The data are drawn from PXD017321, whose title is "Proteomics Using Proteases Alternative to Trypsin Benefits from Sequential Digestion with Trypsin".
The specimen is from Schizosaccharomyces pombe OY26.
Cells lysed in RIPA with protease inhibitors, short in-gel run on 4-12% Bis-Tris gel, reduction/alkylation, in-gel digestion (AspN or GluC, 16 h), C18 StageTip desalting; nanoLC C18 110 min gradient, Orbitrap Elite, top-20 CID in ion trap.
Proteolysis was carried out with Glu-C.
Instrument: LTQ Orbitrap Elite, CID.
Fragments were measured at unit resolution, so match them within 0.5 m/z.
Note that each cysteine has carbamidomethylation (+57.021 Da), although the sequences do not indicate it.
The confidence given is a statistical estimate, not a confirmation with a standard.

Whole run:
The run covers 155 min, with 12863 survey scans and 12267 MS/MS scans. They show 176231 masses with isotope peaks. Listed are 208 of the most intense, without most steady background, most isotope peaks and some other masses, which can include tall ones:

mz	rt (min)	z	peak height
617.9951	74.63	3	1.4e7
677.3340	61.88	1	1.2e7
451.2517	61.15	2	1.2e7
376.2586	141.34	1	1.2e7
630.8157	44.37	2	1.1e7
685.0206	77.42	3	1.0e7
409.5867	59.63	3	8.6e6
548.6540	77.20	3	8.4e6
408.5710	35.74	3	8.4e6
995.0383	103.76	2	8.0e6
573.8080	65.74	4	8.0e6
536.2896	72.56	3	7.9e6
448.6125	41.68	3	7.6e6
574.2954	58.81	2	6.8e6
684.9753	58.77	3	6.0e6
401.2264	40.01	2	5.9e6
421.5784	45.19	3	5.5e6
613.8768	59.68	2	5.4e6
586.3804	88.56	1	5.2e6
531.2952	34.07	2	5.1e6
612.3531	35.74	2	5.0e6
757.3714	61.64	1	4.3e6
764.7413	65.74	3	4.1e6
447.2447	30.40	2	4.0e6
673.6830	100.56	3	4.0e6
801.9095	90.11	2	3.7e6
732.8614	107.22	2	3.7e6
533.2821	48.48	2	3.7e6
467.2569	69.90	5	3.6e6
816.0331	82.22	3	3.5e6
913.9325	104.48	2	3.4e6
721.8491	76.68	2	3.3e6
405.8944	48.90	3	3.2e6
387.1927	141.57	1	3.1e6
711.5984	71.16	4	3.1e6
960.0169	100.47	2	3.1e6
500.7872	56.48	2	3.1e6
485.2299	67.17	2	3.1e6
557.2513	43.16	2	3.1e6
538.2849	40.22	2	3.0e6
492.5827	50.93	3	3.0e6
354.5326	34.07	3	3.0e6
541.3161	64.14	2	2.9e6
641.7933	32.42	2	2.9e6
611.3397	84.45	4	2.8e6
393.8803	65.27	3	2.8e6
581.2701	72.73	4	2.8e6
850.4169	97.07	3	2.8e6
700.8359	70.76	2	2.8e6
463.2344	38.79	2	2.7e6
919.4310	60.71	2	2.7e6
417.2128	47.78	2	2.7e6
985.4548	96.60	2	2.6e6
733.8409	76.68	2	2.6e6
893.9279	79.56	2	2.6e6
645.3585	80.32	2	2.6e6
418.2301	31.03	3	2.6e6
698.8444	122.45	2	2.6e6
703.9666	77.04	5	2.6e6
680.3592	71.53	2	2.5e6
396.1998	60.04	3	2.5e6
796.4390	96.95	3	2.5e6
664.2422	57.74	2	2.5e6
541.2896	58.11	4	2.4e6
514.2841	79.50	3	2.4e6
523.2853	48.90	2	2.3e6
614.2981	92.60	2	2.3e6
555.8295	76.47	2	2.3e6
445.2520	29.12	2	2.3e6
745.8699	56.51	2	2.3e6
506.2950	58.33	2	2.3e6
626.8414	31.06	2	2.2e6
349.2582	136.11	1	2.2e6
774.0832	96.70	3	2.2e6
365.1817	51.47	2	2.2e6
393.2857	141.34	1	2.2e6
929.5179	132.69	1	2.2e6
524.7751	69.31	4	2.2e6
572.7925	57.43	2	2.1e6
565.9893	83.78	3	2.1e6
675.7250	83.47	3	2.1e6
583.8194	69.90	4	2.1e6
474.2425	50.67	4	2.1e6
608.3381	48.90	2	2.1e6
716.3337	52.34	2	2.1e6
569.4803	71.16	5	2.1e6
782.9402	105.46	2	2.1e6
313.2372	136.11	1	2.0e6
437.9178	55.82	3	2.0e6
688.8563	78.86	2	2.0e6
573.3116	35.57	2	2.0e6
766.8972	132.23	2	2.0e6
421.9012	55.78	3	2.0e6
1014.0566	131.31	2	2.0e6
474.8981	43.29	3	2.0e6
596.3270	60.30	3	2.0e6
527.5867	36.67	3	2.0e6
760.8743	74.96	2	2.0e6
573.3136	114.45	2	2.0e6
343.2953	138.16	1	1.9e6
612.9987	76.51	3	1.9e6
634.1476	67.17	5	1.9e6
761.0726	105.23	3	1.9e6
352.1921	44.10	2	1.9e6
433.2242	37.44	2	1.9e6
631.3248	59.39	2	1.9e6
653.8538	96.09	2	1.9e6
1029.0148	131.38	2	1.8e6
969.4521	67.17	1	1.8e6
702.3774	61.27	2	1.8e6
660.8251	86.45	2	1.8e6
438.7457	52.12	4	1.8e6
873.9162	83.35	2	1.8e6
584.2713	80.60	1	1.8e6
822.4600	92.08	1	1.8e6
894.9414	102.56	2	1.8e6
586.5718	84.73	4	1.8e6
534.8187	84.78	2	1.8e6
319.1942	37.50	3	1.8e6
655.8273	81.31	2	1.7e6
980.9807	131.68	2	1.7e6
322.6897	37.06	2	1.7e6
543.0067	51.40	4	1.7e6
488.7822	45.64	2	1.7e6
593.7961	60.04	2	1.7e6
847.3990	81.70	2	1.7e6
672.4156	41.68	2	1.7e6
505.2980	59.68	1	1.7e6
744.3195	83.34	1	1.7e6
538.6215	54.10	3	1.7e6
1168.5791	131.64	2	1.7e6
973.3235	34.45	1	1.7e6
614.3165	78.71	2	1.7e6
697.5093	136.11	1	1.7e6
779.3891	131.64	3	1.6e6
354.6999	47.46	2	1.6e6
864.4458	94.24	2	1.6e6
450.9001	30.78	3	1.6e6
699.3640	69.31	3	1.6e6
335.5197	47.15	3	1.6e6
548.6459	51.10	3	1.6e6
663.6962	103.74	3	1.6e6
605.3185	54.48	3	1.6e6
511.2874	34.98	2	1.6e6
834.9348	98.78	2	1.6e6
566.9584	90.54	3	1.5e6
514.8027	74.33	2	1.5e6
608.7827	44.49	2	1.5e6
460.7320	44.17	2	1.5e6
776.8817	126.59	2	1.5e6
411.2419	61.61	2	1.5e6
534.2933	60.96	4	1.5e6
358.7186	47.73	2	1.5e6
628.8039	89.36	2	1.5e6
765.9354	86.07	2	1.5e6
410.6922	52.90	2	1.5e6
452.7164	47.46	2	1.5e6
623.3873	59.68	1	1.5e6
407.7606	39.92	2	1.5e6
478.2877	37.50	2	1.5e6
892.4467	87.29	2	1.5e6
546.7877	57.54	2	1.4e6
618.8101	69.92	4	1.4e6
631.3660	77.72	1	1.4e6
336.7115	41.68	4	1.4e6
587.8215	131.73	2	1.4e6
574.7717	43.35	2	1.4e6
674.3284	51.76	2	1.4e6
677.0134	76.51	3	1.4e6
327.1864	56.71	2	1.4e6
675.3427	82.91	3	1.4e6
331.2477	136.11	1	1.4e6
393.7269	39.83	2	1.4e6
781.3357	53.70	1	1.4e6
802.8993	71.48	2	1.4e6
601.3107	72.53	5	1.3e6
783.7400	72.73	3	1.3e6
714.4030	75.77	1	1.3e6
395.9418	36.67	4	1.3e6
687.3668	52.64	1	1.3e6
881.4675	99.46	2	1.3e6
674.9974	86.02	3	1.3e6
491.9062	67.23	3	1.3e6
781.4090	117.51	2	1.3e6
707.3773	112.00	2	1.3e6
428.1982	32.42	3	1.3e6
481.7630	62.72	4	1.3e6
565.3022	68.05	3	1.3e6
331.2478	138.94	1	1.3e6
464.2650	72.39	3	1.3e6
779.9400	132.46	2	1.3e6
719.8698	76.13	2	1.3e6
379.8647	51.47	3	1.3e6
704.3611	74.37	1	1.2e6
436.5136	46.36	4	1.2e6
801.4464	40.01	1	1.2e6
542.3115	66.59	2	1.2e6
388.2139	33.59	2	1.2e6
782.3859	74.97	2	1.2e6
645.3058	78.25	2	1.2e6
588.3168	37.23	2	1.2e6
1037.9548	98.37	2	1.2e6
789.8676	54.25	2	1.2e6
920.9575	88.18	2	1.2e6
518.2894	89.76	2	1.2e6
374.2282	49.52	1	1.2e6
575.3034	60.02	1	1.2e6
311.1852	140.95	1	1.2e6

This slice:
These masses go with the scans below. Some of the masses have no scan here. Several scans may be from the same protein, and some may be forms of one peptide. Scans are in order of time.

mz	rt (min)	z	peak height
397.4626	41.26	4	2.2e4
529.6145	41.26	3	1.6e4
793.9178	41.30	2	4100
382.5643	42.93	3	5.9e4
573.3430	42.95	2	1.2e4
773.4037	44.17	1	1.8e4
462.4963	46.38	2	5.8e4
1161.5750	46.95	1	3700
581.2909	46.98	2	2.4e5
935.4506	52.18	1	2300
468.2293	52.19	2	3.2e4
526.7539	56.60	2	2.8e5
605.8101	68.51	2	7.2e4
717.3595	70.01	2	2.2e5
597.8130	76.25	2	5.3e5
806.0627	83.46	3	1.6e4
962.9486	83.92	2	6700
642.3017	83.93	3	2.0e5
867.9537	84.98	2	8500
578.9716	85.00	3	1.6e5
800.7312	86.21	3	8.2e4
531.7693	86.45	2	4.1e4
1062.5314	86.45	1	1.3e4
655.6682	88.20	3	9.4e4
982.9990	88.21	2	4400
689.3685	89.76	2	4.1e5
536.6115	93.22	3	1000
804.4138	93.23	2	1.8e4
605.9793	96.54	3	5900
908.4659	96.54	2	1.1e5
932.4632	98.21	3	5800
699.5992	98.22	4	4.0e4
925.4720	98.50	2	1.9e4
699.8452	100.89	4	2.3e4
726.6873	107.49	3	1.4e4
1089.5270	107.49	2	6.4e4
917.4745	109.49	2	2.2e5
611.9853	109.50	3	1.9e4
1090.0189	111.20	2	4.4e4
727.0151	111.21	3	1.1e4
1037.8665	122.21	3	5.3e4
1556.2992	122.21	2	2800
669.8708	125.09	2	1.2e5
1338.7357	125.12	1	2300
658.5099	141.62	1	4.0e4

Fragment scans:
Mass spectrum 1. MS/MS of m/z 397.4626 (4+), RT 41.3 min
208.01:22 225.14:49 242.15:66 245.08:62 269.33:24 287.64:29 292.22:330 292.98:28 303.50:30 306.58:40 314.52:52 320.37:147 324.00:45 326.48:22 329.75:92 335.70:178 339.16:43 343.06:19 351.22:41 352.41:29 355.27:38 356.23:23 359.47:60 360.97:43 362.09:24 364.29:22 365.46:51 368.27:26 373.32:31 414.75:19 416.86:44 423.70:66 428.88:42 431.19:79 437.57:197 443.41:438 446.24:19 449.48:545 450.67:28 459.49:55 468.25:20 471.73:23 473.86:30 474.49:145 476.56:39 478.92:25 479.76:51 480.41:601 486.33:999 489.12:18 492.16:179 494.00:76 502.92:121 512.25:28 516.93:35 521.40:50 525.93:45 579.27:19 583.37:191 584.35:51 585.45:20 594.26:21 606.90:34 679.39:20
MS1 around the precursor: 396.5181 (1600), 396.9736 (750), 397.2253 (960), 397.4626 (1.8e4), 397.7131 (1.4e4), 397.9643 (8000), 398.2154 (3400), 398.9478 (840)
Marked peaks: 245.08 is y2 +PE; 373.32 is y3 +K; 486.33 is y4 +L; 583.37 is y5 +P; 292.22 is y5++; 449.48 is y13+++; 492.16 is y14+++ +Q; 242.15 is b2 +LQ; 502.92 is b10++; 335.70 is y6++ or b10+++; 584.35 is y5 isotope
Matches:
  LQGTHSVHGSPLKPE (0.99)
Source protein: Probable transketolase (SPBC2G5.05, Q9URM2)

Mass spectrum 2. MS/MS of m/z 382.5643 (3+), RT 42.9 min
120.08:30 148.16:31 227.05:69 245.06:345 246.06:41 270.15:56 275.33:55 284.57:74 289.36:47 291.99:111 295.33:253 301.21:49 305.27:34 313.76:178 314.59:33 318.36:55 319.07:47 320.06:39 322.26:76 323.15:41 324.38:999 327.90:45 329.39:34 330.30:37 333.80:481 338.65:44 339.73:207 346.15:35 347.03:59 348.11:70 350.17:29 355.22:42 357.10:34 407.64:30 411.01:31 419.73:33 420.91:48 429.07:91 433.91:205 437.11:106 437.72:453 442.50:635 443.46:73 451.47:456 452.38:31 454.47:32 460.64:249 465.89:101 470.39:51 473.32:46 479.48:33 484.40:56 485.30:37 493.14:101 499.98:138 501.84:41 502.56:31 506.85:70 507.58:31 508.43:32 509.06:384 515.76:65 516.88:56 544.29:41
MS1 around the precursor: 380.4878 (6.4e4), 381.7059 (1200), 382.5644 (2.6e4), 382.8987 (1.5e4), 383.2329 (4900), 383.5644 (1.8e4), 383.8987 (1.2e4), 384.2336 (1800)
Marked peaks: 148.16 is y1 +E; 245.06 is y2 +P; 270.15 is b2 +RI; 470.39 is b4 +LS; 313.76 is b5++ +R; 451.47 is b7++ +KF; 499.98 is b8++ +P; 333.80 is b8+++; 442.50 is b7-H2O++; 120.08 is imm. F
Matches:
  RILSRKFPE (0.85)
  none of these (0.15)
Source protein: Probable transketolase (SPBC2G5.05, Q9URM2)

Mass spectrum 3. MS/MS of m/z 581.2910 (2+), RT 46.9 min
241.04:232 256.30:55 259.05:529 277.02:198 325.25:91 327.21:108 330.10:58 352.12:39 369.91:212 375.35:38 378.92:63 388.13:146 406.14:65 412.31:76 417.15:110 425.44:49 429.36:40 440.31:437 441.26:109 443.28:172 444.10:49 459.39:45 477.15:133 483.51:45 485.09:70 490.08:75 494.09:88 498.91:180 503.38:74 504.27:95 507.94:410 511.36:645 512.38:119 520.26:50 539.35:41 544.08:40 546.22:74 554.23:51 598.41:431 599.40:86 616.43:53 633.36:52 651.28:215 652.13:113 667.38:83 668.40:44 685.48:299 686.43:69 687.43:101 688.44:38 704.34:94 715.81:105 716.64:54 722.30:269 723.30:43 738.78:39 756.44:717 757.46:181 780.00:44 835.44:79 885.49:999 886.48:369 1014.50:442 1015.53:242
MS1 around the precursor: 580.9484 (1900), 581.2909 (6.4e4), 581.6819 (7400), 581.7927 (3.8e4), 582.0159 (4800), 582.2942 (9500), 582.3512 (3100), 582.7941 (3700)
Marked peaks: 277.02 is y2 +EE; 406.14 is y3 +E; 477.15 is y4 +A; 651.28 is y6 +SS; 722.30 is y7 +A; 835.44 is y8 +I; 327.21 is b3 +RVA; 440.31 is b4 +I; 511.36 is b5 +A; 598.41 is b6 +S; 685.48 is b7 +S; 756.44 is b8 +A; 885.49 is b9 +E; 443.28 is b9++; 1014.50 is b10 +E; 507.94 is b10++; 388.13 is y3-H2O; 546.22 is y5-H2O; 704.34 is y7-H2O; 667.38 is b7-H2O; 412.31 is a4; 441.26 is b4 isotope; 512.38 is b5 isotope; 599.40 is b6 isotope; 652.13 is y6 isotope; 686.43 is b7 isotope; 723.30 is y7 isotope; 757.46 is b8 isotope; 886.48 is b9 isotope; 1015.53 is b10 isotope
Matches:
  RVAIASSAEEE (0.99)
Source protein: Probable transketolase (SPBC2G5.05, Q9URM2)

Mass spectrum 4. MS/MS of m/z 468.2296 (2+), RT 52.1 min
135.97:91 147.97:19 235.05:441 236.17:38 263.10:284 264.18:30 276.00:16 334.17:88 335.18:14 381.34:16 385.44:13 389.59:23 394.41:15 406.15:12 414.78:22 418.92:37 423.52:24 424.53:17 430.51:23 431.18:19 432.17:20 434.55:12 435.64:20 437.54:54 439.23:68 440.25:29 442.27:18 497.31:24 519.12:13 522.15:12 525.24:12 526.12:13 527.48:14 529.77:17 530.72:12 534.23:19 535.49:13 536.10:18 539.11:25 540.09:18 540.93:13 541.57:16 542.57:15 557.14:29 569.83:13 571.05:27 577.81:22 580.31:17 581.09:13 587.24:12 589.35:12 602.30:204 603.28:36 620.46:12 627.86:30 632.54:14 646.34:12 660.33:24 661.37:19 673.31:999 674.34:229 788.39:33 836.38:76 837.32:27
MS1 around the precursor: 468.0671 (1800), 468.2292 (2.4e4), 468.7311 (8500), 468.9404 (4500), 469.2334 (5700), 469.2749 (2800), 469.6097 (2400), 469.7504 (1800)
Marked peaks: 439.23 is y3 +YKE; 602.30 is y4 +Y; 673.31 is y5 +A; 836.38 is y6 +Y; 418.92 is y6++; 263.10 is b2 +VY; 334.17 is b3 +A; 497.31 is b4 +Y; 660.33 is b5 +Y; 788.39 is b6 +K; 235.05 is a2; 135.97 is imm. Y; 603.28 is y4 isotope; 674.34 is y5 isotope; 837.32 is y6 isotope
Matches:
  VYAYYKE (0.99)
Source protein: Probable transketolase (SPBC2G5.05, Q9URM2)

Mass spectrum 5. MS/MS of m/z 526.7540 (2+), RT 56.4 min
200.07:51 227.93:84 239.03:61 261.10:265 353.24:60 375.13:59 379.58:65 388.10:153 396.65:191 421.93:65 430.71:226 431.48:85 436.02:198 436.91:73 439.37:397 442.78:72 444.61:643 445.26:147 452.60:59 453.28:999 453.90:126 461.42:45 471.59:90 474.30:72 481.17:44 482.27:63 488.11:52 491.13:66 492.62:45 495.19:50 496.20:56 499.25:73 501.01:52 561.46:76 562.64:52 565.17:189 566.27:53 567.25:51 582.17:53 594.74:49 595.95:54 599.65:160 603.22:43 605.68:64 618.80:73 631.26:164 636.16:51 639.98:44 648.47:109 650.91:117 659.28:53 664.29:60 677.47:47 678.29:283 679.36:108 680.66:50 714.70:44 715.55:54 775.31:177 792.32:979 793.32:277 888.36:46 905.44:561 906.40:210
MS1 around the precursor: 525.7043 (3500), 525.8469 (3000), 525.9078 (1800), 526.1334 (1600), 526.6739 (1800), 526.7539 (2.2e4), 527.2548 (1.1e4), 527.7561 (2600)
Marked peaks: 261.10 is y2 +IE; 375.13 is y3 +N; 603.22 is y5 +DL; 239.03 is b2 +TH; 353.24 is b3 +N; 565.17 is b5 +PD; 678.29 is b6 +L; 792.32 is b7 +N; 396.65 is b7++; 905.44 is b8 +I; 453.28 is b8++; 775.31 is b7-NH3; 888.36 is b8-NH3; 566.27 is b5 isotope; 679.36 is b6 isotope; 793.32 is b7 isotope; 906.40 is b8 isotope
Matches:
  THNPDLNIE (0.99)
Source protein: Probable transketolase (SPBC2G5.05, Q9URM2)

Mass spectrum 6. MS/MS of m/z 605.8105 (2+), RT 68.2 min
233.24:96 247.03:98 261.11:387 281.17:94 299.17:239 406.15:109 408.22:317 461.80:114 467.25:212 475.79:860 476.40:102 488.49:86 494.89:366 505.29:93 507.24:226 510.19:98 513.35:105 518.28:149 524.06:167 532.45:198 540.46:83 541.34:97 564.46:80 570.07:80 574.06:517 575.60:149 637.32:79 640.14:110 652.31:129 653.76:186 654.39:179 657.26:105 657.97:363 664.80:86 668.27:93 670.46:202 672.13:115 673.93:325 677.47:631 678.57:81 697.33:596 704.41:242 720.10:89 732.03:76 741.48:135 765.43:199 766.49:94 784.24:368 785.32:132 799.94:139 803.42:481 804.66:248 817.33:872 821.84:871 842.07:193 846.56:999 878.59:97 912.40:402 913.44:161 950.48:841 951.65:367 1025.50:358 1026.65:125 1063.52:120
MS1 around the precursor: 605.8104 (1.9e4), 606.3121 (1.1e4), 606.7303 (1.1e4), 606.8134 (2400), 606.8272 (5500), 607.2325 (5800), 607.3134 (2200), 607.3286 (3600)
Marked peaks: 261.11 is y2 +LE; 408.22 is y3 +M[+15.9949]; 507.24 is y4 +V; 784.24 is y7 +GGY; 912.40 is y8 +K; 1025.50 is y9 +L; 299.17 is b3 +NAL; 541.34 is b6 +KGG; 704.41 is b7 +Y; 803.42 is b8 +V; 950.48 is b9 +M[+15.9949]; 475.79 is b9++; 1063.52 is b10 +L; 532.45 is b10++; 652.31 is y5-H2O; 281.17 is b3-H2O; 467.25 is b5-NH3; 513.35 is y9++ or a6; 785.32 is y7 isotope; 913.44 is y8 isotope; 951.65 is b9 isotope; 1026.65 is y9 isotope
Matches:
  NALKGGYVM[+15.9949]LE (0.99)
Source protein: Probable transketolase (SPBC2G5.05, Q9URM2)

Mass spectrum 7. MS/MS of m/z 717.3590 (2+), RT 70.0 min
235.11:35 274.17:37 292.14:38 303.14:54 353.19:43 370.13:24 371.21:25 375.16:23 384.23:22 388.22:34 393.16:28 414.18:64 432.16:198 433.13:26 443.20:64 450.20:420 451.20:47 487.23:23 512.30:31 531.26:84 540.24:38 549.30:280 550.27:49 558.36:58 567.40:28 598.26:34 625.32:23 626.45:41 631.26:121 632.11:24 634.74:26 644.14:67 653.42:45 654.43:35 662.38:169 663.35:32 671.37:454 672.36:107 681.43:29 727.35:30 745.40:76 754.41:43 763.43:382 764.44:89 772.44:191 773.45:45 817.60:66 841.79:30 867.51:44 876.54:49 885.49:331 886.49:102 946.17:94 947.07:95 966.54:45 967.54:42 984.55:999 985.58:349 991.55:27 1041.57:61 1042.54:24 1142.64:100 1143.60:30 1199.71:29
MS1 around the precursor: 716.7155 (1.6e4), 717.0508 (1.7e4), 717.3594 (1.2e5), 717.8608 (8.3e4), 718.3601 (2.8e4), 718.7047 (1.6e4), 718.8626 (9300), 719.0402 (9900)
Marked peaks: 235.11 is y2 +SE; 292.14 is y3 +G; 393.16 is y4 +T; 450.20 is y5 +G; 549.30 is y6 +V; 662.38 is y7 +L; 763.43 is y8 +T; 876.54 is y9 +I; 991.55 is y10 +D; 443.20 is b4; 558.36 is b5 +D; 671.37 is b6 +I; 772.44 is b7 +T; 885.49 is b8 +L; 984.55 is b9 +V; 1041.57 is b10 +G; 1142.64 is b11 +T; 1199.71 is b12 +G; 274.17 is y3-H2O; 375.16 is y4-H2O; 432.16 is y5-H2O; 531.26 is y6-H2O; 745.40 is y8-H2O; 540.24 is b5-H2O; 653.42 is b6-H2O; 754.41 is b7-H2O; 867.51 is b8-H2O; 966.54 is b9-H2O; 433.13 is y5-H2O isotope; 451.20 is y5 isotope; 550.27 is y6 isotope; 663.35 is y7 isotope; 672.36 is b6 isotope; 764.44 is y8 isotope; 773.45 is b7 isotope; 886.49 is b8 isotope; 985.58 is b9 isotope; 1042.54 is b10 isotope; 1143.60 is b11 isotope
Matches:
  NKEADITLVGTGSE (0.99)
Source protein: Probable transketolase (SPBC2G5.05, Q9URM2)

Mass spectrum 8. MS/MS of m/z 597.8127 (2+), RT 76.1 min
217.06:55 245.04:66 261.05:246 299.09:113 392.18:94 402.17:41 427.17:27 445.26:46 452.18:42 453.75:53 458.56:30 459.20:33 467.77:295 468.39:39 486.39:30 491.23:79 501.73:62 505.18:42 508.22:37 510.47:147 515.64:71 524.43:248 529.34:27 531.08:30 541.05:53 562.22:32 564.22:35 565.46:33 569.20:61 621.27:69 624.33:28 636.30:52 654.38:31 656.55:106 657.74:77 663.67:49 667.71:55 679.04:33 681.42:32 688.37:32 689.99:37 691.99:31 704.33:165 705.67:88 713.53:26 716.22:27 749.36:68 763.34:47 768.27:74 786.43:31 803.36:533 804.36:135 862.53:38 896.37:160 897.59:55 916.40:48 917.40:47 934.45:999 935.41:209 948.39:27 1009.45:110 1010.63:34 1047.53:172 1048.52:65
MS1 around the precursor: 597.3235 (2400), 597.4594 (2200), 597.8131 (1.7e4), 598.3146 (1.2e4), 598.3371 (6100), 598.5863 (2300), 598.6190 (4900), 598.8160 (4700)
Compared with scan 6, this peptide measures about 16.00 Da lighter. Recurring here: scan 6's b3, b7, b8 and y2. Moved by the same mass, divided by the ion's charge: that scan's b9 to 934.45, b9++ to 467.77, b10 to 1047.53, b10++ to 524.43, y3 to 392.18.
Marked peaks: 261.05 is y2 +LE; 392.18 is y3 +M; 491.23 is y4 +V; 768.27 is y7 +GGY; 896.37 is y8 +K; 1009.45 is y9 +L; 505.18 is y9++; 299.09 is b3 +NAL; 427.17 is b4 +K; 704.33 is b7 +GGY; 803.36 is b8 +V; 934.45 is b9 +M; 467.77 is b9++; 1047.53 is b10 +L; 524.43 is b10++; 636.30 is y5-H2O; 786.43 is b8-NH3; 916.40 is b9-H2O; 804.36 is b8 isotope; 935.41 is b9 isotope; 1010.63 is y9 isotope; 1048.52 is b10 isotope
Matches:
  NALKGGYVMLE (0.99)
Source protein: Probable transketolase (SPBC2G5.05, Q9URM2)

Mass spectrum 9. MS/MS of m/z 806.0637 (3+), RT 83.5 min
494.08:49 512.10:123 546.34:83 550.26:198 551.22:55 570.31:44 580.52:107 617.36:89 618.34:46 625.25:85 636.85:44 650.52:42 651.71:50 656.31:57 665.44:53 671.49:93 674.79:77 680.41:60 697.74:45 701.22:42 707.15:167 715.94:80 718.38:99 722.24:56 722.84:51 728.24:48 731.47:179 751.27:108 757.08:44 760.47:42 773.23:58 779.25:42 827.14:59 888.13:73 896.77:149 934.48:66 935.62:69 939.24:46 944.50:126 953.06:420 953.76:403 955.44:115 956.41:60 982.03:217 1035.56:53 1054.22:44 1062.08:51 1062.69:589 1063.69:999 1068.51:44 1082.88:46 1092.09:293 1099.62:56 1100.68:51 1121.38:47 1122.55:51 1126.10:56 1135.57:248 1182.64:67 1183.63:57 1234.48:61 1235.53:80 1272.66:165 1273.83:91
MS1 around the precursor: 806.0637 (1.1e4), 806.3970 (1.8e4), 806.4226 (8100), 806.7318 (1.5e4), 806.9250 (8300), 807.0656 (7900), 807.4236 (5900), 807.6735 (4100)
Marked peaks: 512.10 is y5; 625.25 is y6 +I; 955.44 is y9 +KTT; 1068.51 is y10 +L; 1182.64 is y11 +N; 1099.62 is y20++; 1121.38 is b10; 1234.48 is b11 +I; 674.79 is b12++ +N; 731.47 is b13++ +L; 896.77 is b16++ +KTT; 953.06 is b17++ +I; 1062.69 is b19++ +GY; 956.41 is y9 isotope; 1183.63 is y11 isotope
Matches:
  AM[+15.9949]SCTDKPTLINLKTTIGYGSE (0.90)
Source protein: Probable transketolase (SPBC2G5.05, Q9URM2)

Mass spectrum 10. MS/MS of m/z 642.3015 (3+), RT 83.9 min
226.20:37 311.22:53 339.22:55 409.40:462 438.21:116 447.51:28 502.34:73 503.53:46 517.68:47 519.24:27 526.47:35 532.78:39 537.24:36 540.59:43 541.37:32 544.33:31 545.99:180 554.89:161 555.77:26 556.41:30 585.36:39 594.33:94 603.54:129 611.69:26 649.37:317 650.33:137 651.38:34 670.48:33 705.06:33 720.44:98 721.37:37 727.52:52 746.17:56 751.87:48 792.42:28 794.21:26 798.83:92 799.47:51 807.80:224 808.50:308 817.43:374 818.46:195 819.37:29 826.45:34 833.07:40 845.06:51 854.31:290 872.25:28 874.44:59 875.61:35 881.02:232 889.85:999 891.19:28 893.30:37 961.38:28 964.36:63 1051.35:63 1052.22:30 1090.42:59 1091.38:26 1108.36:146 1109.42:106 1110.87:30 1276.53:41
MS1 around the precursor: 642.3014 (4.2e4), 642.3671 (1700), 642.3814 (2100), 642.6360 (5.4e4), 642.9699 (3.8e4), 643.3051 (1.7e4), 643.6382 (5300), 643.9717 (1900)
Marked peaks: 311.22 is y2 +YE; 649.37 is y5 +PKL; 720.44 is y6 +A; 817.43 is y7 +P; 409.40 is y7++; 874.44 is y8 +G; 438.21 is y8++; 961.38 is y9 +S; 854.31 is y16++; 544.33 is b5; 792.42 is b7 +TF; 964.36 is b9 +GD; 1051.35 is b10 +S; 1108.36 is b11 +G; 554.89 is b11++; 603.54 is b12++ +P; 1276.53 is b13 +A; 807.80 is b16++ +PKL; 889.85 is b17++ +Y; 1090.42 is b11-H2O; 545.99 is b11-H2O++; 594.33 is b12-H2O++; 798.83 is b16-H2O++; 650.33 is y5 isotope; 721.37 is y6 isotope; 818.46 is y7 isotope; 875.61 is y8 isotope; 1052.22 is b10 isotope; 1091.38 is b11-H2O isotope; 1109.42 is b11 isotope
Matches:
  AFGMHTFGDSGPAPKLYE (0.99)
Source protein: Probable transketolase (SPBC2G5.05, Q9URM2)

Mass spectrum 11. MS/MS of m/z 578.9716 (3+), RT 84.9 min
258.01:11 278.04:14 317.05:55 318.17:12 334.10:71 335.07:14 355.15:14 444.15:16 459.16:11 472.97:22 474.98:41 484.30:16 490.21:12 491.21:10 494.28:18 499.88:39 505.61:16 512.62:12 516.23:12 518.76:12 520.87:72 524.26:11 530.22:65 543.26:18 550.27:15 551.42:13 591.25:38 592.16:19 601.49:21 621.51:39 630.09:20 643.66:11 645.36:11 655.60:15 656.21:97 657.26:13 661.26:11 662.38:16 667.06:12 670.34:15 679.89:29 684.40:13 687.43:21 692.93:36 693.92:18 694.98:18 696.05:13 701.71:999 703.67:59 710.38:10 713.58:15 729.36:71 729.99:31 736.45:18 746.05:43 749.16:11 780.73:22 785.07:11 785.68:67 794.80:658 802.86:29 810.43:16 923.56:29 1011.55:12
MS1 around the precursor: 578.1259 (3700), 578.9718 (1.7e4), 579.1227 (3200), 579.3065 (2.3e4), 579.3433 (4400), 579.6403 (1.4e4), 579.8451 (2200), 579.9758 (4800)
Marked peaks: 334.10 is y2 +WE; 591.25 is y4 +PC; 472.97 is b8++; 621.51 is b11++ +SLP; 701.71 is b12++ +C; 794.80 is b13++ +W; 592.16 is y4 isotope
Matches:
  YNLKARVVSLPCWE (0.99)
Source protein: Probable transketolase (SPBC2G5.05, Q9URM2)

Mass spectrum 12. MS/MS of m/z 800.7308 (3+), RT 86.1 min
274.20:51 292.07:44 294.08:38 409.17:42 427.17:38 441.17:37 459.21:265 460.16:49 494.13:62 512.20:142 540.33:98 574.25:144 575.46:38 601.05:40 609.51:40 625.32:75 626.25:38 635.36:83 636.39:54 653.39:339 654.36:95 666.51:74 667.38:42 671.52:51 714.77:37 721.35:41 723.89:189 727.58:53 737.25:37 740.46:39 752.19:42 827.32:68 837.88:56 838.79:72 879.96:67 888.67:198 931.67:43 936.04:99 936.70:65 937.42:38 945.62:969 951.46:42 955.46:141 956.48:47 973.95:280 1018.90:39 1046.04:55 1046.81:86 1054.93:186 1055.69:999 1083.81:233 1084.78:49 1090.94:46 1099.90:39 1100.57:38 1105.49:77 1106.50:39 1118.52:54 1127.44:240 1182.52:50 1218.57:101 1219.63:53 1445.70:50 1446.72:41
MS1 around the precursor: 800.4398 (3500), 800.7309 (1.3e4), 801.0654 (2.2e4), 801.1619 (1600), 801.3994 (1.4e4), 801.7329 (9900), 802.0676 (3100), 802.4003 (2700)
Relative to scan 9, the neutral mass is about 16.00 Da lighter. The peaks in common include scan 9's y5, y6, y9 and y11. Moved by the same mass, divided by the ion's charge: that scan's b10 to 1105.49, b11 to 1218.57, b16++ to 888.67, b19++ to 1054.93.
Marked peaks: 292.07 is y3 +GSE; 512.20 is y5 +GY; 625.32 is y6 +I; 827.32 is y8 +TT; 955.46 is y9 +K; 1182.52 is y11 +NL; 1105.49 is b10; 1218.57 is b11 +I; 1445.70 is b13 +NL; 837.88 is b15++ +KT; 888.67 is b16++ +T; 973.95 is b18++ +IG; 1054.93 is b19++ +Y; 1083.81 is b20++ +G; 1127.44 is b21++ +S; 494.13 is y5-H2O; 937.42 is y9-H2O; 936.04 is b17-H2O++; 1046.04 is b19-H2O++; 626.25 is y6 isotope; 956.48 is y9 isotope; 1106.50 is b10 isotope; 1219.63 is b11 isotope; 1446.72 is b13 isotope
Matches:
  AMSCTDKPTLINLKTTIGYGSE (0.99)
Source protein: Probable transketolase (SPBC2G5.05, Q9URM2)

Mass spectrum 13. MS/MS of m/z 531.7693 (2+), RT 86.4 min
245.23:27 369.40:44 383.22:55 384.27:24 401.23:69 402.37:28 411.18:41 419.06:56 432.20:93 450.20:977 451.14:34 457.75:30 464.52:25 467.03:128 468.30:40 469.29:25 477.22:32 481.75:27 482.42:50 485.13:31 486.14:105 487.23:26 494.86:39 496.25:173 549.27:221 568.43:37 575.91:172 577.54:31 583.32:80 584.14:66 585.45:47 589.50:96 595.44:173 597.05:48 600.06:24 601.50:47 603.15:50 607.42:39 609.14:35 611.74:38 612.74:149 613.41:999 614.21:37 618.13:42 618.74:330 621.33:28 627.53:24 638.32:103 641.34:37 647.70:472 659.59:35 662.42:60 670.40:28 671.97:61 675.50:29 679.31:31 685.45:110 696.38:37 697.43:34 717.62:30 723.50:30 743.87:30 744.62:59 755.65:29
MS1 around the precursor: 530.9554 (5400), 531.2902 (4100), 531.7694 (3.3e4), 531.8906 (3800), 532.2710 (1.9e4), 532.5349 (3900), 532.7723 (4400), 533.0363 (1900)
Compared with scan 7, the neutral mass is about 371.18 Da lighter. Recurring here: that scan's y5, y6 and y7. Moved by the same mass: that scan's b7 to 401.23 (b4 here), b9 to 613.41 (b6 here), b10 to 670.40 (b7 here).
Marked peaks: 450.20 is y5; 549.27 is y6 +V; 662.42 is y7 +L; 401.23 is b4; 613.41 is b6 +LV; 670.40 is b7 +G; 432.20 is y5-H2O; 383.22 is b4-H2O; 496.25 is b5-H2O; 595.44 is b6-H2O; 451.14 is y5 isotope; 614.21 is b6 isotope
Matches:
  ADITLVGTGSE (0.90)
Source protein: Probable transketolase (SPBC2G5.05, Q9URM2)

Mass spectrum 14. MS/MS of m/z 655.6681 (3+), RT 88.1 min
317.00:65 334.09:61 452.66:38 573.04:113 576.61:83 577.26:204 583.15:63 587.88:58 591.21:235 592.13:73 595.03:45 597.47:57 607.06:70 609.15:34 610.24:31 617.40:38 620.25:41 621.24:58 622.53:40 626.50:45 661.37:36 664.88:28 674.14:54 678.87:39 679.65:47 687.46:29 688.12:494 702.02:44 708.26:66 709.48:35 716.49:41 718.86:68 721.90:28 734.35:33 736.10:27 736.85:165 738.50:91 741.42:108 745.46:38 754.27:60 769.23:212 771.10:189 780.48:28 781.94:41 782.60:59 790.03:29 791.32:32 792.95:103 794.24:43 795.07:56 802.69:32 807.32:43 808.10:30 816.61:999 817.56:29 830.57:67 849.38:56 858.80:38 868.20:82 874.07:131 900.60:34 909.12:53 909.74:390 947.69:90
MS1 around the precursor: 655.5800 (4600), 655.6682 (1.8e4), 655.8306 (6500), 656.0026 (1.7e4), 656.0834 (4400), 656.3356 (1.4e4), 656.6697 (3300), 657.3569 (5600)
Compared with scan 11, the neutral mass is about 230.09 Da heavier. Shared peaks include scan 11's y2 and y4. Moved by the same mass, divided by the ion's charge: scan 11's b11++ to 736.85 (b13++ here), b12++ to 816.61 (b14++ here), b13++ to 909.74 (b15++ here).
Marked peaks: 334.09 is y2 +WE; 591.21 is y4 +PC; 791.32 is y6 +SL; 868.20 is y14++; 621.24 is b5; 688.12 is b12++; 736.85 is b13++ +P; 816.61 is b14++ +C; 909.74 is b15++ +W; 592.13 is y4 isotope
Matches:
  TEYNLKARVVSLPCWE (0.99)
Source protein: Probable transketolase (SPBC2G5.05, Q9URM2)

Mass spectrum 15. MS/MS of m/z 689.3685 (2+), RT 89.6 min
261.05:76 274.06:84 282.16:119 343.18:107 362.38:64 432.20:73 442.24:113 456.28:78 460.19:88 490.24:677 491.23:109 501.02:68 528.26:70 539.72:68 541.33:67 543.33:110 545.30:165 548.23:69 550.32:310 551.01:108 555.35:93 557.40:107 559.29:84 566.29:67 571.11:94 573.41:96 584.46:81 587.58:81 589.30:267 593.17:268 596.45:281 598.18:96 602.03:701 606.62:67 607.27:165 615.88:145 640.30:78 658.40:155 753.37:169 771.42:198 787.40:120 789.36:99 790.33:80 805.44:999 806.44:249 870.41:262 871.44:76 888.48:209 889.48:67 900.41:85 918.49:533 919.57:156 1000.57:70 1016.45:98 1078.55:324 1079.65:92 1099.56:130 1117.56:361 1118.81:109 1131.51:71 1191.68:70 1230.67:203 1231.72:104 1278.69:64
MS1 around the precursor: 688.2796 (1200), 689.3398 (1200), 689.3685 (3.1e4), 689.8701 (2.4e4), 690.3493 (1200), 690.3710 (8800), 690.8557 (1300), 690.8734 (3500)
Marked peaks: 261.05 is y2 +LE; 362.38 is y3 +T; 490.24 is y4 +K; 589.30 is y5 +V; 805.44 is y7 +DT; 918.49 is y8 +I; 1078.55 is y9 +C; 539.72 is y9++; 1191.68 is y10 +L; 596.45 is y10++; 1278.69 is y11 +S; 640.30 is y11++; 460.19 is b4; 573.41 is b5 +I; 789.36 is b7 +DT; 888.48 is b8 +V; 1016.45 is b9 +K; 1117.56 is b10 +T; 559.29 is b10++; 1230.67 is b11 +L; 615.88 is b11++; 787.40 is y7-H2O; 282.16 is b3-H2O; 442.24 is b4-H2O; 555.35 is b5-H2O; 771.42 is b7-H2O; 870.41 is b8-H2O; 1099.56 is b10-H2O; 550.32 is b10-H2O++; 432.20 is a4; 545.30 is a5; 491.23 is y4 isotope; 806.44 is y7 isotope; 889.48 is b8 isotope; 919.57 is y8 isotope; 1079.65 is y9 isotope; 1231.72 is b11 isotope
Matches:
  VSLCIDTVKTLE (0.99)
Source protein: Probable transketolase (SPBC2G5.05, Q9URM2)

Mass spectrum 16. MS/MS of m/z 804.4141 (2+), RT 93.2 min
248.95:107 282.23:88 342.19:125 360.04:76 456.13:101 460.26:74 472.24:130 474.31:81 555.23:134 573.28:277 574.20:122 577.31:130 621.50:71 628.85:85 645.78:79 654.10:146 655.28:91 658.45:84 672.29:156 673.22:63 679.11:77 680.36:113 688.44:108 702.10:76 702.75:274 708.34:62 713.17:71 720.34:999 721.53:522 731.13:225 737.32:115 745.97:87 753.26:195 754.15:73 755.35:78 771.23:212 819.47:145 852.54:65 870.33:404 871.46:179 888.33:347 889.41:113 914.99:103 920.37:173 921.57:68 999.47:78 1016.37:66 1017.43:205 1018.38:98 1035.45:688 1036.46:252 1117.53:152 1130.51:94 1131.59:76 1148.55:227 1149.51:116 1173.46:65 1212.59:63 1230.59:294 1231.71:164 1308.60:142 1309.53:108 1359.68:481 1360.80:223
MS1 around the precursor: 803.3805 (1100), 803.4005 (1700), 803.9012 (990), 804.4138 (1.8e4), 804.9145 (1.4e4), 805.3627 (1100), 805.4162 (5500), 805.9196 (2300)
Relative to scan 15, this peptide measures about 230.09 Da heavier. Shared peaks include scan 15's b4, b5, b8, b9, b10 and b11. Shifted by that mass: that scan's y4 to 720.34 (y6 here), y5 to 819.47 (y7 here), y7 to 1035.45 (y9 here), y8 to 1148.55 (y10 here), y9 to 1308.60 (y11 here).
Marked peaks: 248.95 is y2 +TE; 720.34 is y6; 819.47 is y7 +V; 920.37 is y8 +T; 1035.45 is y9 +D; 1148.55 is y10 +I; 1308.60 is y11 +C; 755.35 is y13++ +SL; 460.26 is b4; 573.28 is b5 +I; 688.44 is b6 +D; 888.33 is b8 +TV; 1016.37 is b9 +K; 1117.53 is b10 +T; 1230.59 is b11 +L; 1359.68 is b12 +E; 680.36 is b12++; 360.04 is y3-H2O; 1017.43 is y9-H2O; 1130.51 is y10-H2O; 645.78 is y11-H2O++; 745.97 is y13-H2O++; 282.23 is b3-H2O; 555.23 is b5-H2O; 771.23 is b7-H2O; 870.33 is b8-H2O; 999.47 is b9-NH3; 1212.59 is b11-H2O; 721.53 is y6 isotope; 871.46 is b8-H2O isotope; 889.41 is b8 isotope; 1018.38 is y9-H2O isotope; 1036.46 is y9 isotope; 1149.51 is y10 isotope; 1231.71 is b11 isotope; 1309.53 is y11 isotope; 1360.80 is b12 isotope
Matches:
  VSLCIDTVKTLETE (0.99)
Source protein: Probable transketolase (SPBC2G5.05, Q9URM2)

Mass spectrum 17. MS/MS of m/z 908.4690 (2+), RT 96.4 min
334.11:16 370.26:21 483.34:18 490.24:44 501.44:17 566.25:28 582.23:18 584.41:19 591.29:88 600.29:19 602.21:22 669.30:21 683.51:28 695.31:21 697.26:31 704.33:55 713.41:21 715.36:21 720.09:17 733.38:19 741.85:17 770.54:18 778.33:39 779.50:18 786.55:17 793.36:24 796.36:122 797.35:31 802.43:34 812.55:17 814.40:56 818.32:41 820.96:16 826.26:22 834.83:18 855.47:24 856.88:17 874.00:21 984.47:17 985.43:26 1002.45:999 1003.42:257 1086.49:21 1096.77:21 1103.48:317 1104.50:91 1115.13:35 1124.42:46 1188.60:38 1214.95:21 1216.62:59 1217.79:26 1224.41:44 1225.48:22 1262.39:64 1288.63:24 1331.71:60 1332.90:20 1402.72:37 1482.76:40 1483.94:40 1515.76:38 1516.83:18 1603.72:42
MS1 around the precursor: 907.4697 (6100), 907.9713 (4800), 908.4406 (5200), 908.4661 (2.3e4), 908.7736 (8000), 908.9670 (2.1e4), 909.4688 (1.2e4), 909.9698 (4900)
Marked peaks: 334.11 is y2 +WE; 490.24 is y3 +R; 591.29 is y4 +T; 704.33 is y5 +L; 818.32 is y6 +N; 1002.45 is y8 +PS; 1103.48 is y9 +T; 1216.62 is y10 +L; 1331.71 is y11 +D; 1402.72 is y12 +A; 1603.72 is y15 +GGS; 802.43 is y15++; 600.29 is b7; 713.41 is b8 +L; 814.40 is b9 +T; 1482.76 is b15; 984.47 is y8-H2O; 985.43 is y8-NH3; 1086.49 is y9-NH3; 793.36 is y15-H2O++; 582.23 is b7-H2O; 695.31 is b8-H2O; 796.36 is b9-H2O; 797.35 is b9-H2O isotope; 1003.42 is y8 isotope; 1104.50 is y9 isotope; 1217.79 is y10 isotope; 1332.90 is y11 isotope; 1483.94 is b15 isotope
Matches:
  LVGGSADLTPSNLTRWE (0.99)
Source protein: Probable transketolase (SPBC2G5.05, Q9URM2)

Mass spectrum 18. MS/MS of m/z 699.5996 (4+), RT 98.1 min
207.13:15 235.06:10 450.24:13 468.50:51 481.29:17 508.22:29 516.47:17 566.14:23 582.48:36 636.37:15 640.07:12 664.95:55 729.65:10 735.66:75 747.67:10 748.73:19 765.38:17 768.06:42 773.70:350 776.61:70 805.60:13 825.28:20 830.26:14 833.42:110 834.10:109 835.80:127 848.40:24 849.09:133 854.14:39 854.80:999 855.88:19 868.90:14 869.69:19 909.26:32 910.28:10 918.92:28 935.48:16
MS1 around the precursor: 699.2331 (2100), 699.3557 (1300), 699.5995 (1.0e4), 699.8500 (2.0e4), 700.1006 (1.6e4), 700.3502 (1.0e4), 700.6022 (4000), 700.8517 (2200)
Marked peaks: 508.22 is y4; 468.50 is y8++; 582.48 is y10++ +LD; 833.42 is y15++; 918.92 is y17++ +VA; 664.95 is y18+++ +R; 735.66 is y20+++ +IV; 773.70 is y21+++ +N; 835.80 is y22+++ +W; 854.80 is y23+++ +G; 566.14 is b10++
Matches:
  AYGWNIVRVANGDTDLDGIEKGFRE (0.99)
Source protein: Probable transketolase (SPBC2G5.05, Q9URM2)

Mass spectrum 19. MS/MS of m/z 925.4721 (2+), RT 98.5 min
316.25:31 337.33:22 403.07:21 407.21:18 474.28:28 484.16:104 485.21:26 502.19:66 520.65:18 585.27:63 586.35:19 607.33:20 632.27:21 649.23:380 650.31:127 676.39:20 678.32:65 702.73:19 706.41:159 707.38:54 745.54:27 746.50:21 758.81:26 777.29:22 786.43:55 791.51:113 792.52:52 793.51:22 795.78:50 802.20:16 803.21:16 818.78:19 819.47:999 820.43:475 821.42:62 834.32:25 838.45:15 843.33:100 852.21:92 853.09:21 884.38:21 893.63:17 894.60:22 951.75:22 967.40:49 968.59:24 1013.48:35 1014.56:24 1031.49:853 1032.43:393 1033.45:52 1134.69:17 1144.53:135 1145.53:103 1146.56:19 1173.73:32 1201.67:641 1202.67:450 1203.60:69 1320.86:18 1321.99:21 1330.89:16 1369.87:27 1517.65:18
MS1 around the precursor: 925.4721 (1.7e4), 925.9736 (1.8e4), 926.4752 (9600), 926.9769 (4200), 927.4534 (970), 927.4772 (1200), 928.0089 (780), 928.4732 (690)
Marked peaks: 649.23 is y6; 1031.49 is y10; 1144.53 is y11 +I; 407.21 is b3 +SYR; 607.33 is b5 +LS; 706.41 is b6 +V; 1201.67 is b11; 1369.87 is b13 +PA; 852.21 is b16++ +M[+15.9949]SV; 316.25 is y3-H2O; 632.27 is y6-NH3; 502.19 is b4-H2O; 678.32 is a6; 791.51 is a7; 1173.73 is a11; 819.47 is b7 or y8; 650.31 is y6 isotope; 707.38 is b6 isotope; 1032.43 is y10 isotope; 1145.53 is y11 isotope; 1202.67 is b11 isotope
Matches:
  SYRLSVIPDGIPAM[+15.9949]SVE (0.99)
Source protein: Probable transketolase (SPBC2G5.05, Q9URM2)

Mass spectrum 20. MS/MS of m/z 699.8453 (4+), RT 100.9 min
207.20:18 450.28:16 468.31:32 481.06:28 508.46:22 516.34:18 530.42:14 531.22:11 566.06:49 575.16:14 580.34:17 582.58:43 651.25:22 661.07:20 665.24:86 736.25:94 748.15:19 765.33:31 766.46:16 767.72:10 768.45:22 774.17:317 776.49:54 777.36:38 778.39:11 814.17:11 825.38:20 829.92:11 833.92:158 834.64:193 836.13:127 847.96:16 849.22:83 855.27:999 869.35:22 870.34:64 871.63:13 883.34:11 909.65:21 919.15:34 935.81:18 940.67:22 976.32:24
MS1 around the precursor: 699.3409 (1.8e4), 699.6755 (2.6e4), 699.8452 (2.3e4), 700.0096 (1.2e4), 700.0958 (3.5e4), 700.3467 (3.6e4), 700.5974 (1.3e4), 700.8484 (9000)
Against scan 18, this peptide measures about 0.98 Da heavier. Recurring here: scan 18's y4, y8++, y10++, y15++, y17++, y18+++, y21+++ and y22+++.
Marked peaks: 508.46 is y4; 765.33 is y6 +EK; 468.31 is y8++ +GI; 582.58 is y10++ +LD; 833.92 is y15++; 869.35 is y16++ +A; 919.15 is y17++ +V; 665.24 is y18+++ +R; 774.17 is y21+++ +NIV; 836.13 is y22+++ +W; 566.06 is b10++; 849.22 is y23-NH3+++ or y23-H2O+++; 766.46 is y6 isotope
Matches:
  AYGWNIVRVAN[+0.9840]GDTDLDGIEKGFRE (0.80)
  none of these (0.20)
Source protein: Probable transketolase (SPBC2G5.05, Q9URM2), if the peptide is right

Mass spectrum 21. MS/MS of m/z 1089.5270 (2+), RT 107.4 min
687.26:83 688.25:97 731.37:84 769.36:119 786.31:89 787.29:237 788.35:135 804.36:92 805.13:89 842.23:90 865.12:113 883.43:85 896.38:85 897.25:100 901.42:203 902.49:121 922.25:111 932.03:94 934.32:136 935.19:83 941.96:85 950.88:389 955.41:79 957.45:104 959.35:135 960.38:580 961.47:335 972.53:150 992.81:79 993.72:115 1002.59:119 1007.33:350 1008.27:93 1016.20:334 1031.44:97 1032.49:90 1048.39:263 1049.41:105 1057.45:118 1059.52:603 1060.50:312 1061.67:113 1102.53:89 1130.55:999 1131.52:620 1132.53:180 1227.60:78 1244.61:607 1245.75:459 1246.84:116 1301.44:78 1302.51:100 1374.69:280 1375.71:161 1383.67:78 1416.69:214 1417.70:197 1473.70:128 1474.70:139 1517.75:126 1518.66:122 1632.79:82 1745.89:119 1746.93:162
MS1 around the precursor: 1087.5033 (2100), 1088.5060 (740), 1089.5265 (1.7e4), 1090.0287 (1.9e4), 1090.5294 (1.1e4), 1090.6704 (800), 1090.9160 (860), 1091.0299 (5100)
Marked peaks: 934.32 is y9; 1048.39 is y10 +N; 1374.69 is y13 +RVA; 1473.70 is y14 +V; 972.53 is y18++; 804.36 is b7; 960.38 is b8 +R; 1059.52 is b9 +V; 1130.55 is b10 +A; 1244.61 is b11 +N; 1301.44 is b12 +G; 1416.69 is b13 +D; 1517.75 is b14 +T; 1632.79 is b15 +D; 1745.89 is b16 +L; 1016.20 is b19++ +DGI; 687.26 is b6-H2O; 688.25 is b6-NH3; 786.31 is b7-H2O; 787.29 is b7-NH3; 1227.60 is b11-NH3; 1031.44 is a9 or y10-NH3; 788.35 is b7-NH3 isotope; 935.19 is y9 isotope; 961.47 is b8 isotope; 1049.41 is y10 isotope; 1060.50 is b9 isotope; 1131.52 is b10 isotope; 1245.75 is b11 isotope; 1375.71 is y13 isotope; 1417.70 is b13 isotope; 1474.70 is y14 isotope; 1518.66 is b14 isotope
Matches:
  AYGWNIVRVANGDTDLDGIE (0.99)
Source protein: Probable transketolase (SPBC2G5.05, Q9URM2)

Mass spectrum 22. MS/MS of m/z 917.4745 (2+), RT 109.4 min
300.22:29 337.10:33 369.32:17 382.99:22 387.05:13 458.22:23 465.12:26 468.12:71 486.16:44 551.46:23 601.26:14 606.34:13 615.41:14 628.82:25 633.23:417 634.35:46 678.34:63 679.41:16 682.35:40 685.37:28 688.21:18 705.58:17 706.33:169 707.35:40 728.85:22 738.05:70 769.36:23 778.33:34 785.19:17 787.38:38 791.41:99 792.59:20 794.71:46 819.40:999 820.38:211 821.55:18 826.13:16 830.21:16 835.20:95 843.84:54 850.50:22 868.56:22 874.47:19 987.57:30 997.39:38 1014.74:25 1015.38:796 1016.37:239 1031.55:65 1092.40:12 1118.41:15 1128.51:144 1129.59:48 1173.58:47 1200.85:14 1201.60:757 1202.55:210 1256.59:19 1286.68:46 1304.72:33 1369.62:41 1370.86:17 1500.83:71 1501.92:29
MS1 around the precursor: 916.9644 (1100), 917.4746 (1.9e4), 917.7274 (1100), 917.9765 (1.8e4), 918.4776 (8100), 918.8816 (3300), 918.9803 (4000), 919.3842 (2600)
Against scan 19, this peptide measures about 16.00 Da lighter. The peaks in common include scan 19's b6, b11 and b13. Moved by the same mass: scan 19's y6 to 633.23, y10 to 1015.38, y11 to 1128.51.
Marked peaks: 465.12 is y4; 633.23 is y6 +PA; 1015.38 is y10; 1128.51 is y11 +I; 706.33 is b6; 819.40 is b7 +I; 1031.55 is b9 +PD; 1201.60 is b11 +GI; 1369.62 is b13 +PA; 685.37 is b13++; 1500.83 is b14 +M; 997.39 is y10-H2O; 678.34 is a6; 791.41 is a7; 1173.58 is a11; 835.20 is b16-H2O++ or b16-NH3++; 634.35 is y6 isotope; 707.35 is b6 isotope; 820.38 is b7 isotope; 1016.37 is y10 isotope; 1129.59 is y11 isotope; 1202.55 is b11 isotope; 1501.92 is b14 isotope
Matches:
  SYRLSVIPDGIPAMSVE (0.99)
Source protein: Probable transketolase (SPBC2G5.05, Q9URM2)

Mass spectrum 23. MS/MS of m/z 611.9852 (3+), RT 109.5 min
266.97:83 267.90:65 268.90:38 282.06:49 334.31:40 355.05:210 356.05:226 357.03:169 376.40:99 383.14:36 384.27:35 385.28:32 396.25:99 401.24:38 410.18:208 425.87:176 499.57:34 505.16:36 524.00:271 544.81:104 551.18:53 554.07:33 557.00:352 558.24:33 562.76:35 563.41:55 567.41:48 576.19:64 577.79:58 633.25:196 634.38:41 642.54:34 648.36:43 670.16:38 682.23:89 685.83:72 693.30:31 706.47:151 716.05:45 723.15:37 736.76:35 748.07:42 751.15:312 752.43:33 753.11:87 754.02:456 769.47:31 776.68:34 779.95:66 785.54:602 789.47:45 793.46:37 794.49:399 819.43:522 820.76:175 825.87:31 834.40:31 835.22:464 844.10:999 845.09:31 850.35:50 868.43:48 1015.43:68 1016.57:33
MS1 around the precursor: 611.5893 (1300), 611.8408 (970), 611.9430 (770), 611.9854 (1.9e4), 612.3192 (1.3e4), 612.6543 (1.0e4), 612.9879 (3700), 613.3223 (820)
The same neutral mass as scan 22, in a different charge state and at about the same time. The peaks in common include that scan's b6, b7, y6 and y10.
Marked peaks: 633.25 is y6; 1015.43 is y10; 706.47 is b6; 819.43 is b7 +I; 410.18 is b7++; 544.81 is b10++ +PDG; 751.15 is b14++; 794.49 is b15++ +S; 844.10 is b16++ +V; 785.54 is b15-H2O++; 634.38 is y6 isotope; 1016.57 is y10 isotope
Matches:
  SYRLSVIPDGIPAMSVE (0.99)
Source protein: Probable transketolase (SPBC2G5.05, Q9URM2)

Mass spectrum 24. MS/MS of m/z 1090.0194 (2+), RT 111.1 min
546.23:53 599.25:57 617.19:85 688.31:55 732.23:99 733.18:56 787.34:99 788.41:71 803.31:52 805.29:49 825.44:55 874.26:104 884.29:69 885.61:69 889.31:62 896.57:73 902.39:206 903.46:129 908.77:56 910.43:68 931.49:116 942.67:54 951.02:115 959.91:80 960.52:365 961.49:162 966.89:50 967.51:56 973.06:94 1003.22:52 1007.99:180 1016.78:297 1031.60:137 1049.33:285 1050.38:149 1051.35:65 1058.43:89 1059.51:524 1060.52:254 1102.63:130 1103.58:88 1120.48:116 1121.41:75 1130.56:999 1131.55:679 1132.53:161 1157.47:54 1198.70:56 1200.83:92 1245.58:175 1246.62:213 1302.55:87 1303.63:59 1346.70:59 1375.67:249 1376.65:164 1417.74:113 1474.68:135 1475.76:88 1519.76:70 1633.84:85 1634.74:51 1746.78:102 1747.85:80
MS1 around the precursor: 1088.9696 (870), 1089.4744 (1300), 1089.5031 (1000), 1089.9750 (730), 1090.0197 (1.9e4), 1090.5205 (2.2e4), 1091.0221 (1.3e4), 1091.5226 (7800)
Against scan 21, this peptide measures about 0.98 Da heavier. The peaks in common include scan 21's b8, b9 and b10.
Marked peaks: 546.23 is y5; 1049.33 is y10; 1120.48 is y11 +A; 1375.67 is y13 +RV; 1474.68 is y14 +V; 973.06 is y18++; 960.52 is b8; 1059.51 is b9 +V; 1130.56 is b10 +A; 1245.58 is b11 +N[+0.9840]; 1302.55 is b12 +G; 1417.74 is b13 +D; 1633.84 is b15 +TD; 1746.78 is b16 +L; 931.49 is b17++ +D; 959.91 is b18++ +G; 688.31 is b6-NH3; 787.34 is b7-NH3; 1031.60 is a9; 1102.63 is a10; 961.49 is b8 isotope; 1050.38 is y10 isotope; 1060.52 is b9 isotope; 1121.41 is y11 isotope; 1131.55 is b10 isotope; 1303.63 is b12 isotope; 1376.65 is y13 isotope; 1475.76 is y14 isotope; 1634.74 is b15 isotope; 1747.85 is b16 isotope
Matches:
  AYGWNIVRVAN[+0.9840]GDTDLDGIE (0.98)
Source protein: Probable transketolase (SPBC2G5.05, Q9URM2)

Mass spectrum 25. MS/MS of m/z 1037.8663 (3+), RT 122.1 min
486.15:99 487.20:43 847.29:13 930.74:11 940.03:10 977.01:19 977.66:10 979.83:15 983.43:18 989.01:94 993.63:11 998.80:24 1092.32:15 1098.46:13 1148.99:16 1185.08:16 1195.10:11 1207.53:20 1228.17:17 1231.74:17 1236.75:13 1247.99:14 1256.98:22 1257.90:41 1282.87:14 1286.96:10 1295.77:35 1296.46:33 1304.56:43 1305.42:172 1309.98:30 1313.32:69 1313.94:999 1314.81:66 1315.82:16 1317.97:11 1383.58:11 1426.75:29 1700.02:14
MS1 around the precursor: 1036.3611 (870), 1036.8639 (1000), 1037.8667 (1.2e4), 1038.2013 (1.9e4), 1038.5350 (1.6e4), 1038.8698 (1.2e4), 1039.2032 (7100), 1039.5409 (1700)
Marked peaks: 486.15 is y4; 1309.98 is y24++; 1256.98 is b24++; 1313.94 is b25++ +L; 1304.56 is b25-H2O++; 1305.42 is b25-NH3++; 487.20 is y4 isotope
Matches:
  TSAAYYSALTSDSTPSILALTRQNLPQLE (0.90)
Source protein: Probable transketolase (SPBC2G5.05, Q9URM2)

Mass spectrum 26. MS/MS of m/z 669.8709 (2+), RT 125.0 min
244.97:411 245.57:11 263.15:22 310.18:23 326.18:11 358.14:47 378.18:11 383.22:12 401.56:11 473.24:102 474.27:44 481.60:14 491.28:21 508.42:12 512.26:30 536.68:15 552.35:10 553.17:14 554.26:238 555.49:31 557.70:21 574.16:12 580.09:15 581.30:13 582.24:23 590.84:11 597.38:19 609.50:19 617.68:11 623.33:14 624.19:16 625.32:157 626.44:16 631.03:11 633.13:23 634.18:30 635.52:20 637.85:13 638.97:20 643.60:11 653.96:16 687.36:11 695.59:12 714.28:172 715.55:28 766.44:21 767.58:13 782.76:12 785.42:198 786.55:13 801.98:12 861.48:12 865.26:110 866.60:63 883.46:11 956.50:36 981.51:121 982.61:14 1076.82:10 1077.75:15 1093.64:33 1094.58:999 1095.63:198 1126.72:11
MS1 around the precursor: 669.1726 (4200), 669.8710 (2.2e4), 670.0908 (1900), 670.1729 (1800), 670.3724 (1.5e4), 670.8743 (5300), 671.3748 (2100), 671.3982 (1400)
Marked peaks: 244.97 is y2 +PE; 358.14 is y3 +L; 554.26 is y5 +PV; 714.28 is y6 +C; 512.26 is b5; 625.32 is b6 +L; 785.42 is b7 +C; 981.51 is b9 +PV; 1094.58 is b10 +L; 626.44 is b6 isotope; 786.55 is b7 isotope; 982.61 is b9 isotope; 1095.63 is b10 isotope
Matches:
  IVLDALCPVLPE (0.99)
Source protein: Probable transketolase (SPBC2G5.05, Q9URM2)

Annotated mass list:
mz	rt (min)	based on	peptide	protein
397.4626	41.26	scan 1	LQGTHSVHGSPLKPE	SPBC2G5.05
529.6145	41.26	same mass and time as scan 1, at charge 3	LQGTHSVHGSPLKPE	SPBC2G5.05
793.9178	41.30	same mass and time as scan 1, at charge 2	LQGTHSVHGSPLKPE	SPBC2G5.05
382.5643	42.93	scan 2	RILSRKFPE	SPBC2G5.05
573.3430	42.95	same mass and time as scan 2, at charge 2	RILSRKFPE	SPBC2G5.05
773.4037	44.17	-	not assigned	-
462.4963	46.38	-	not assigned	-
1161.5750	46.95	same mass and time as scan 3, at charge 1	RVAIASSAEEE	SPBC2G5.05
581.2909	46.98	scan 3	RVAIASSAEEE	SPBC2G5.05
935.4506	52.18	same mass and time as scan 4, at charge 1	VYAYYKE	SPBC2G5.05
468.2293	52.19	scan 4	VYAYYKE	SPBC2G5.05
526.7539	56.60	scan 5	THNPDLNIE	SPBC2G5.05
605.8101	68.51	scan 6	NALKGGYVM[+15.9949]LE	SPBC2G5.05
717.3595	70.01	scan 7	NKEADITLVGTGSE	SPBC2G5.05
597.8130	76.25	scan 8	NALKGGYVMLE	SPBC2G5.05
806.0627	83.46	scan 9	AM[+15.9949]SCTDKPTLINLKTTIGYGSE	SPBC2G5.05
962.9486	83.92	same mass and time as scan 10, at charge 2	AFGMHTFGDSGPAPKLYE	SPBC2G5.05
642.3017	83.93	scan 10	AFGMHTFGDSGPAPKLYE	SPBC2G5.05
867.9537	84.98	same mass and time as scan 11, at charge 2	YNLKARVVSLPCWE	SPBC2G5.05
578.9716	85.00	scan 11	YNLKARVVSLPCWE	SPBC2G5.05
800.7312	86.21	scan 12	AMSCTDKPTLINLKTTIGYGSE	SPBC2G5.05
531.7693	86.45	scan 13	ADITLVGTGSE	SPBC2G5.05
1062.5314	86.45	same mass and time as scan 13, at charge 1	ADITLVGTGSE	SPBC2G5.05
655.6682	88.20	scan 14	TEYNLKARVVSLPCWE	SPBC2G5.05
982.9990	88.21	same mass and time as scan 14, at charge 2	TEYNLKARVVSLPCWE	SPBC2G5.05
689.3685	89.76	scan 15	VSLCIDTVKTLE	SPBC2G5.05
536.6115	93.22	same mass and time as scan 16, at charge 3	VSLCIDTVKTLETE	SPBC2G5.05
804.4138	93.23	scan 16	VSLCIDTVKTLETE	SPBC2G5.05
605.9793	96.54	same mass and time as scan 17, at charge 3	LVGGSADLTPSNLTRWE	SPBC2G5.05
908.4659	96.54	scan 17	LVGGSADLTPSNLTRWE	SPBC2G5.05
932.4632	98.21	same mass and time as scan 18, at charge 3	AYGWNIVRVANGDTDLDGIEKGFRE	SPBC2G5.05
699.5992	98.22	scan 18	AYGWNIVRVANGDTDLDGIEKGFRE	SPBC2G5.05
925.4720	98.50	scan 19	SYRLSVIPDGIPAM[+15.9949]SVE	SPBC2G5.05
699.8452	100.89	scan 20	AYGWNIVRVAN[+0.9840]GDTDLDGIEKGFRE (uncertain)	SPBC2G5.05, if the peptide is right
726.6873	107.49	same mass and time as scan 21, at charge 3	AYGWNIVRVANGDTDLDGIE	SPBC2G5.05
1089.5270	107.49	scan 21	AYGWNIVRVANGDTDLDGIE	SPBC2G5.05
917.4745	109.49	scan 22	SYRLSVIPDGIPAMSVE	SPBC2G5.05
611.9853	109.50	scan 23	SYRLSVIPDGIPAMSVE	SPBC2G5.05
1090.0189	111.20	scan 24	AYGWNIVRVAN[+0.9840]GDTDLDGIE	SPBC2G5.05
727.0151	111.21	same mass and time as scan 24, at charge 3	AYGWNIVRVAN[+0.9840]GDTDLDGIE	SPBC2G5.05
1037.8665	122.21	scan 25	TSAAYYSALTSDSTPSILALTRQNLPQLE	SPBC2G5.05
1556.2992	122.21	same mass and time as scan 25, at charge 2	TSAAYYSALTSDSTPSILALTRQNLPQLE	SPBC2G5.05
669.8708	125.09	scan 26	IVLDALCPVLPE	SPBC2G5.05
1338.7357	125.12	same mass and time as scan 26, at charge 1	IVLDALCPVLPE	SPBC2G5.05
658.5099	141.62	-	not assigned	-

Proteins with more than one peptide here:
- Scans 1, 2, 3, 4, 5, 6, 7, 8, 9, 10, 11, 12, 13, 14, 15, 16, 17, 18, 19, 21, 22, 23, 24, 25 and 26: 20 peptides of Probable transketolase (SPBC2G5.05, Q9URM2). These scans cover residues 109-117, 214-275, 298-315, 336-344, 368-396, 510-538, 544-596, 604-620 and 634-651 of its 685 residues. Scan 20 may belong here too.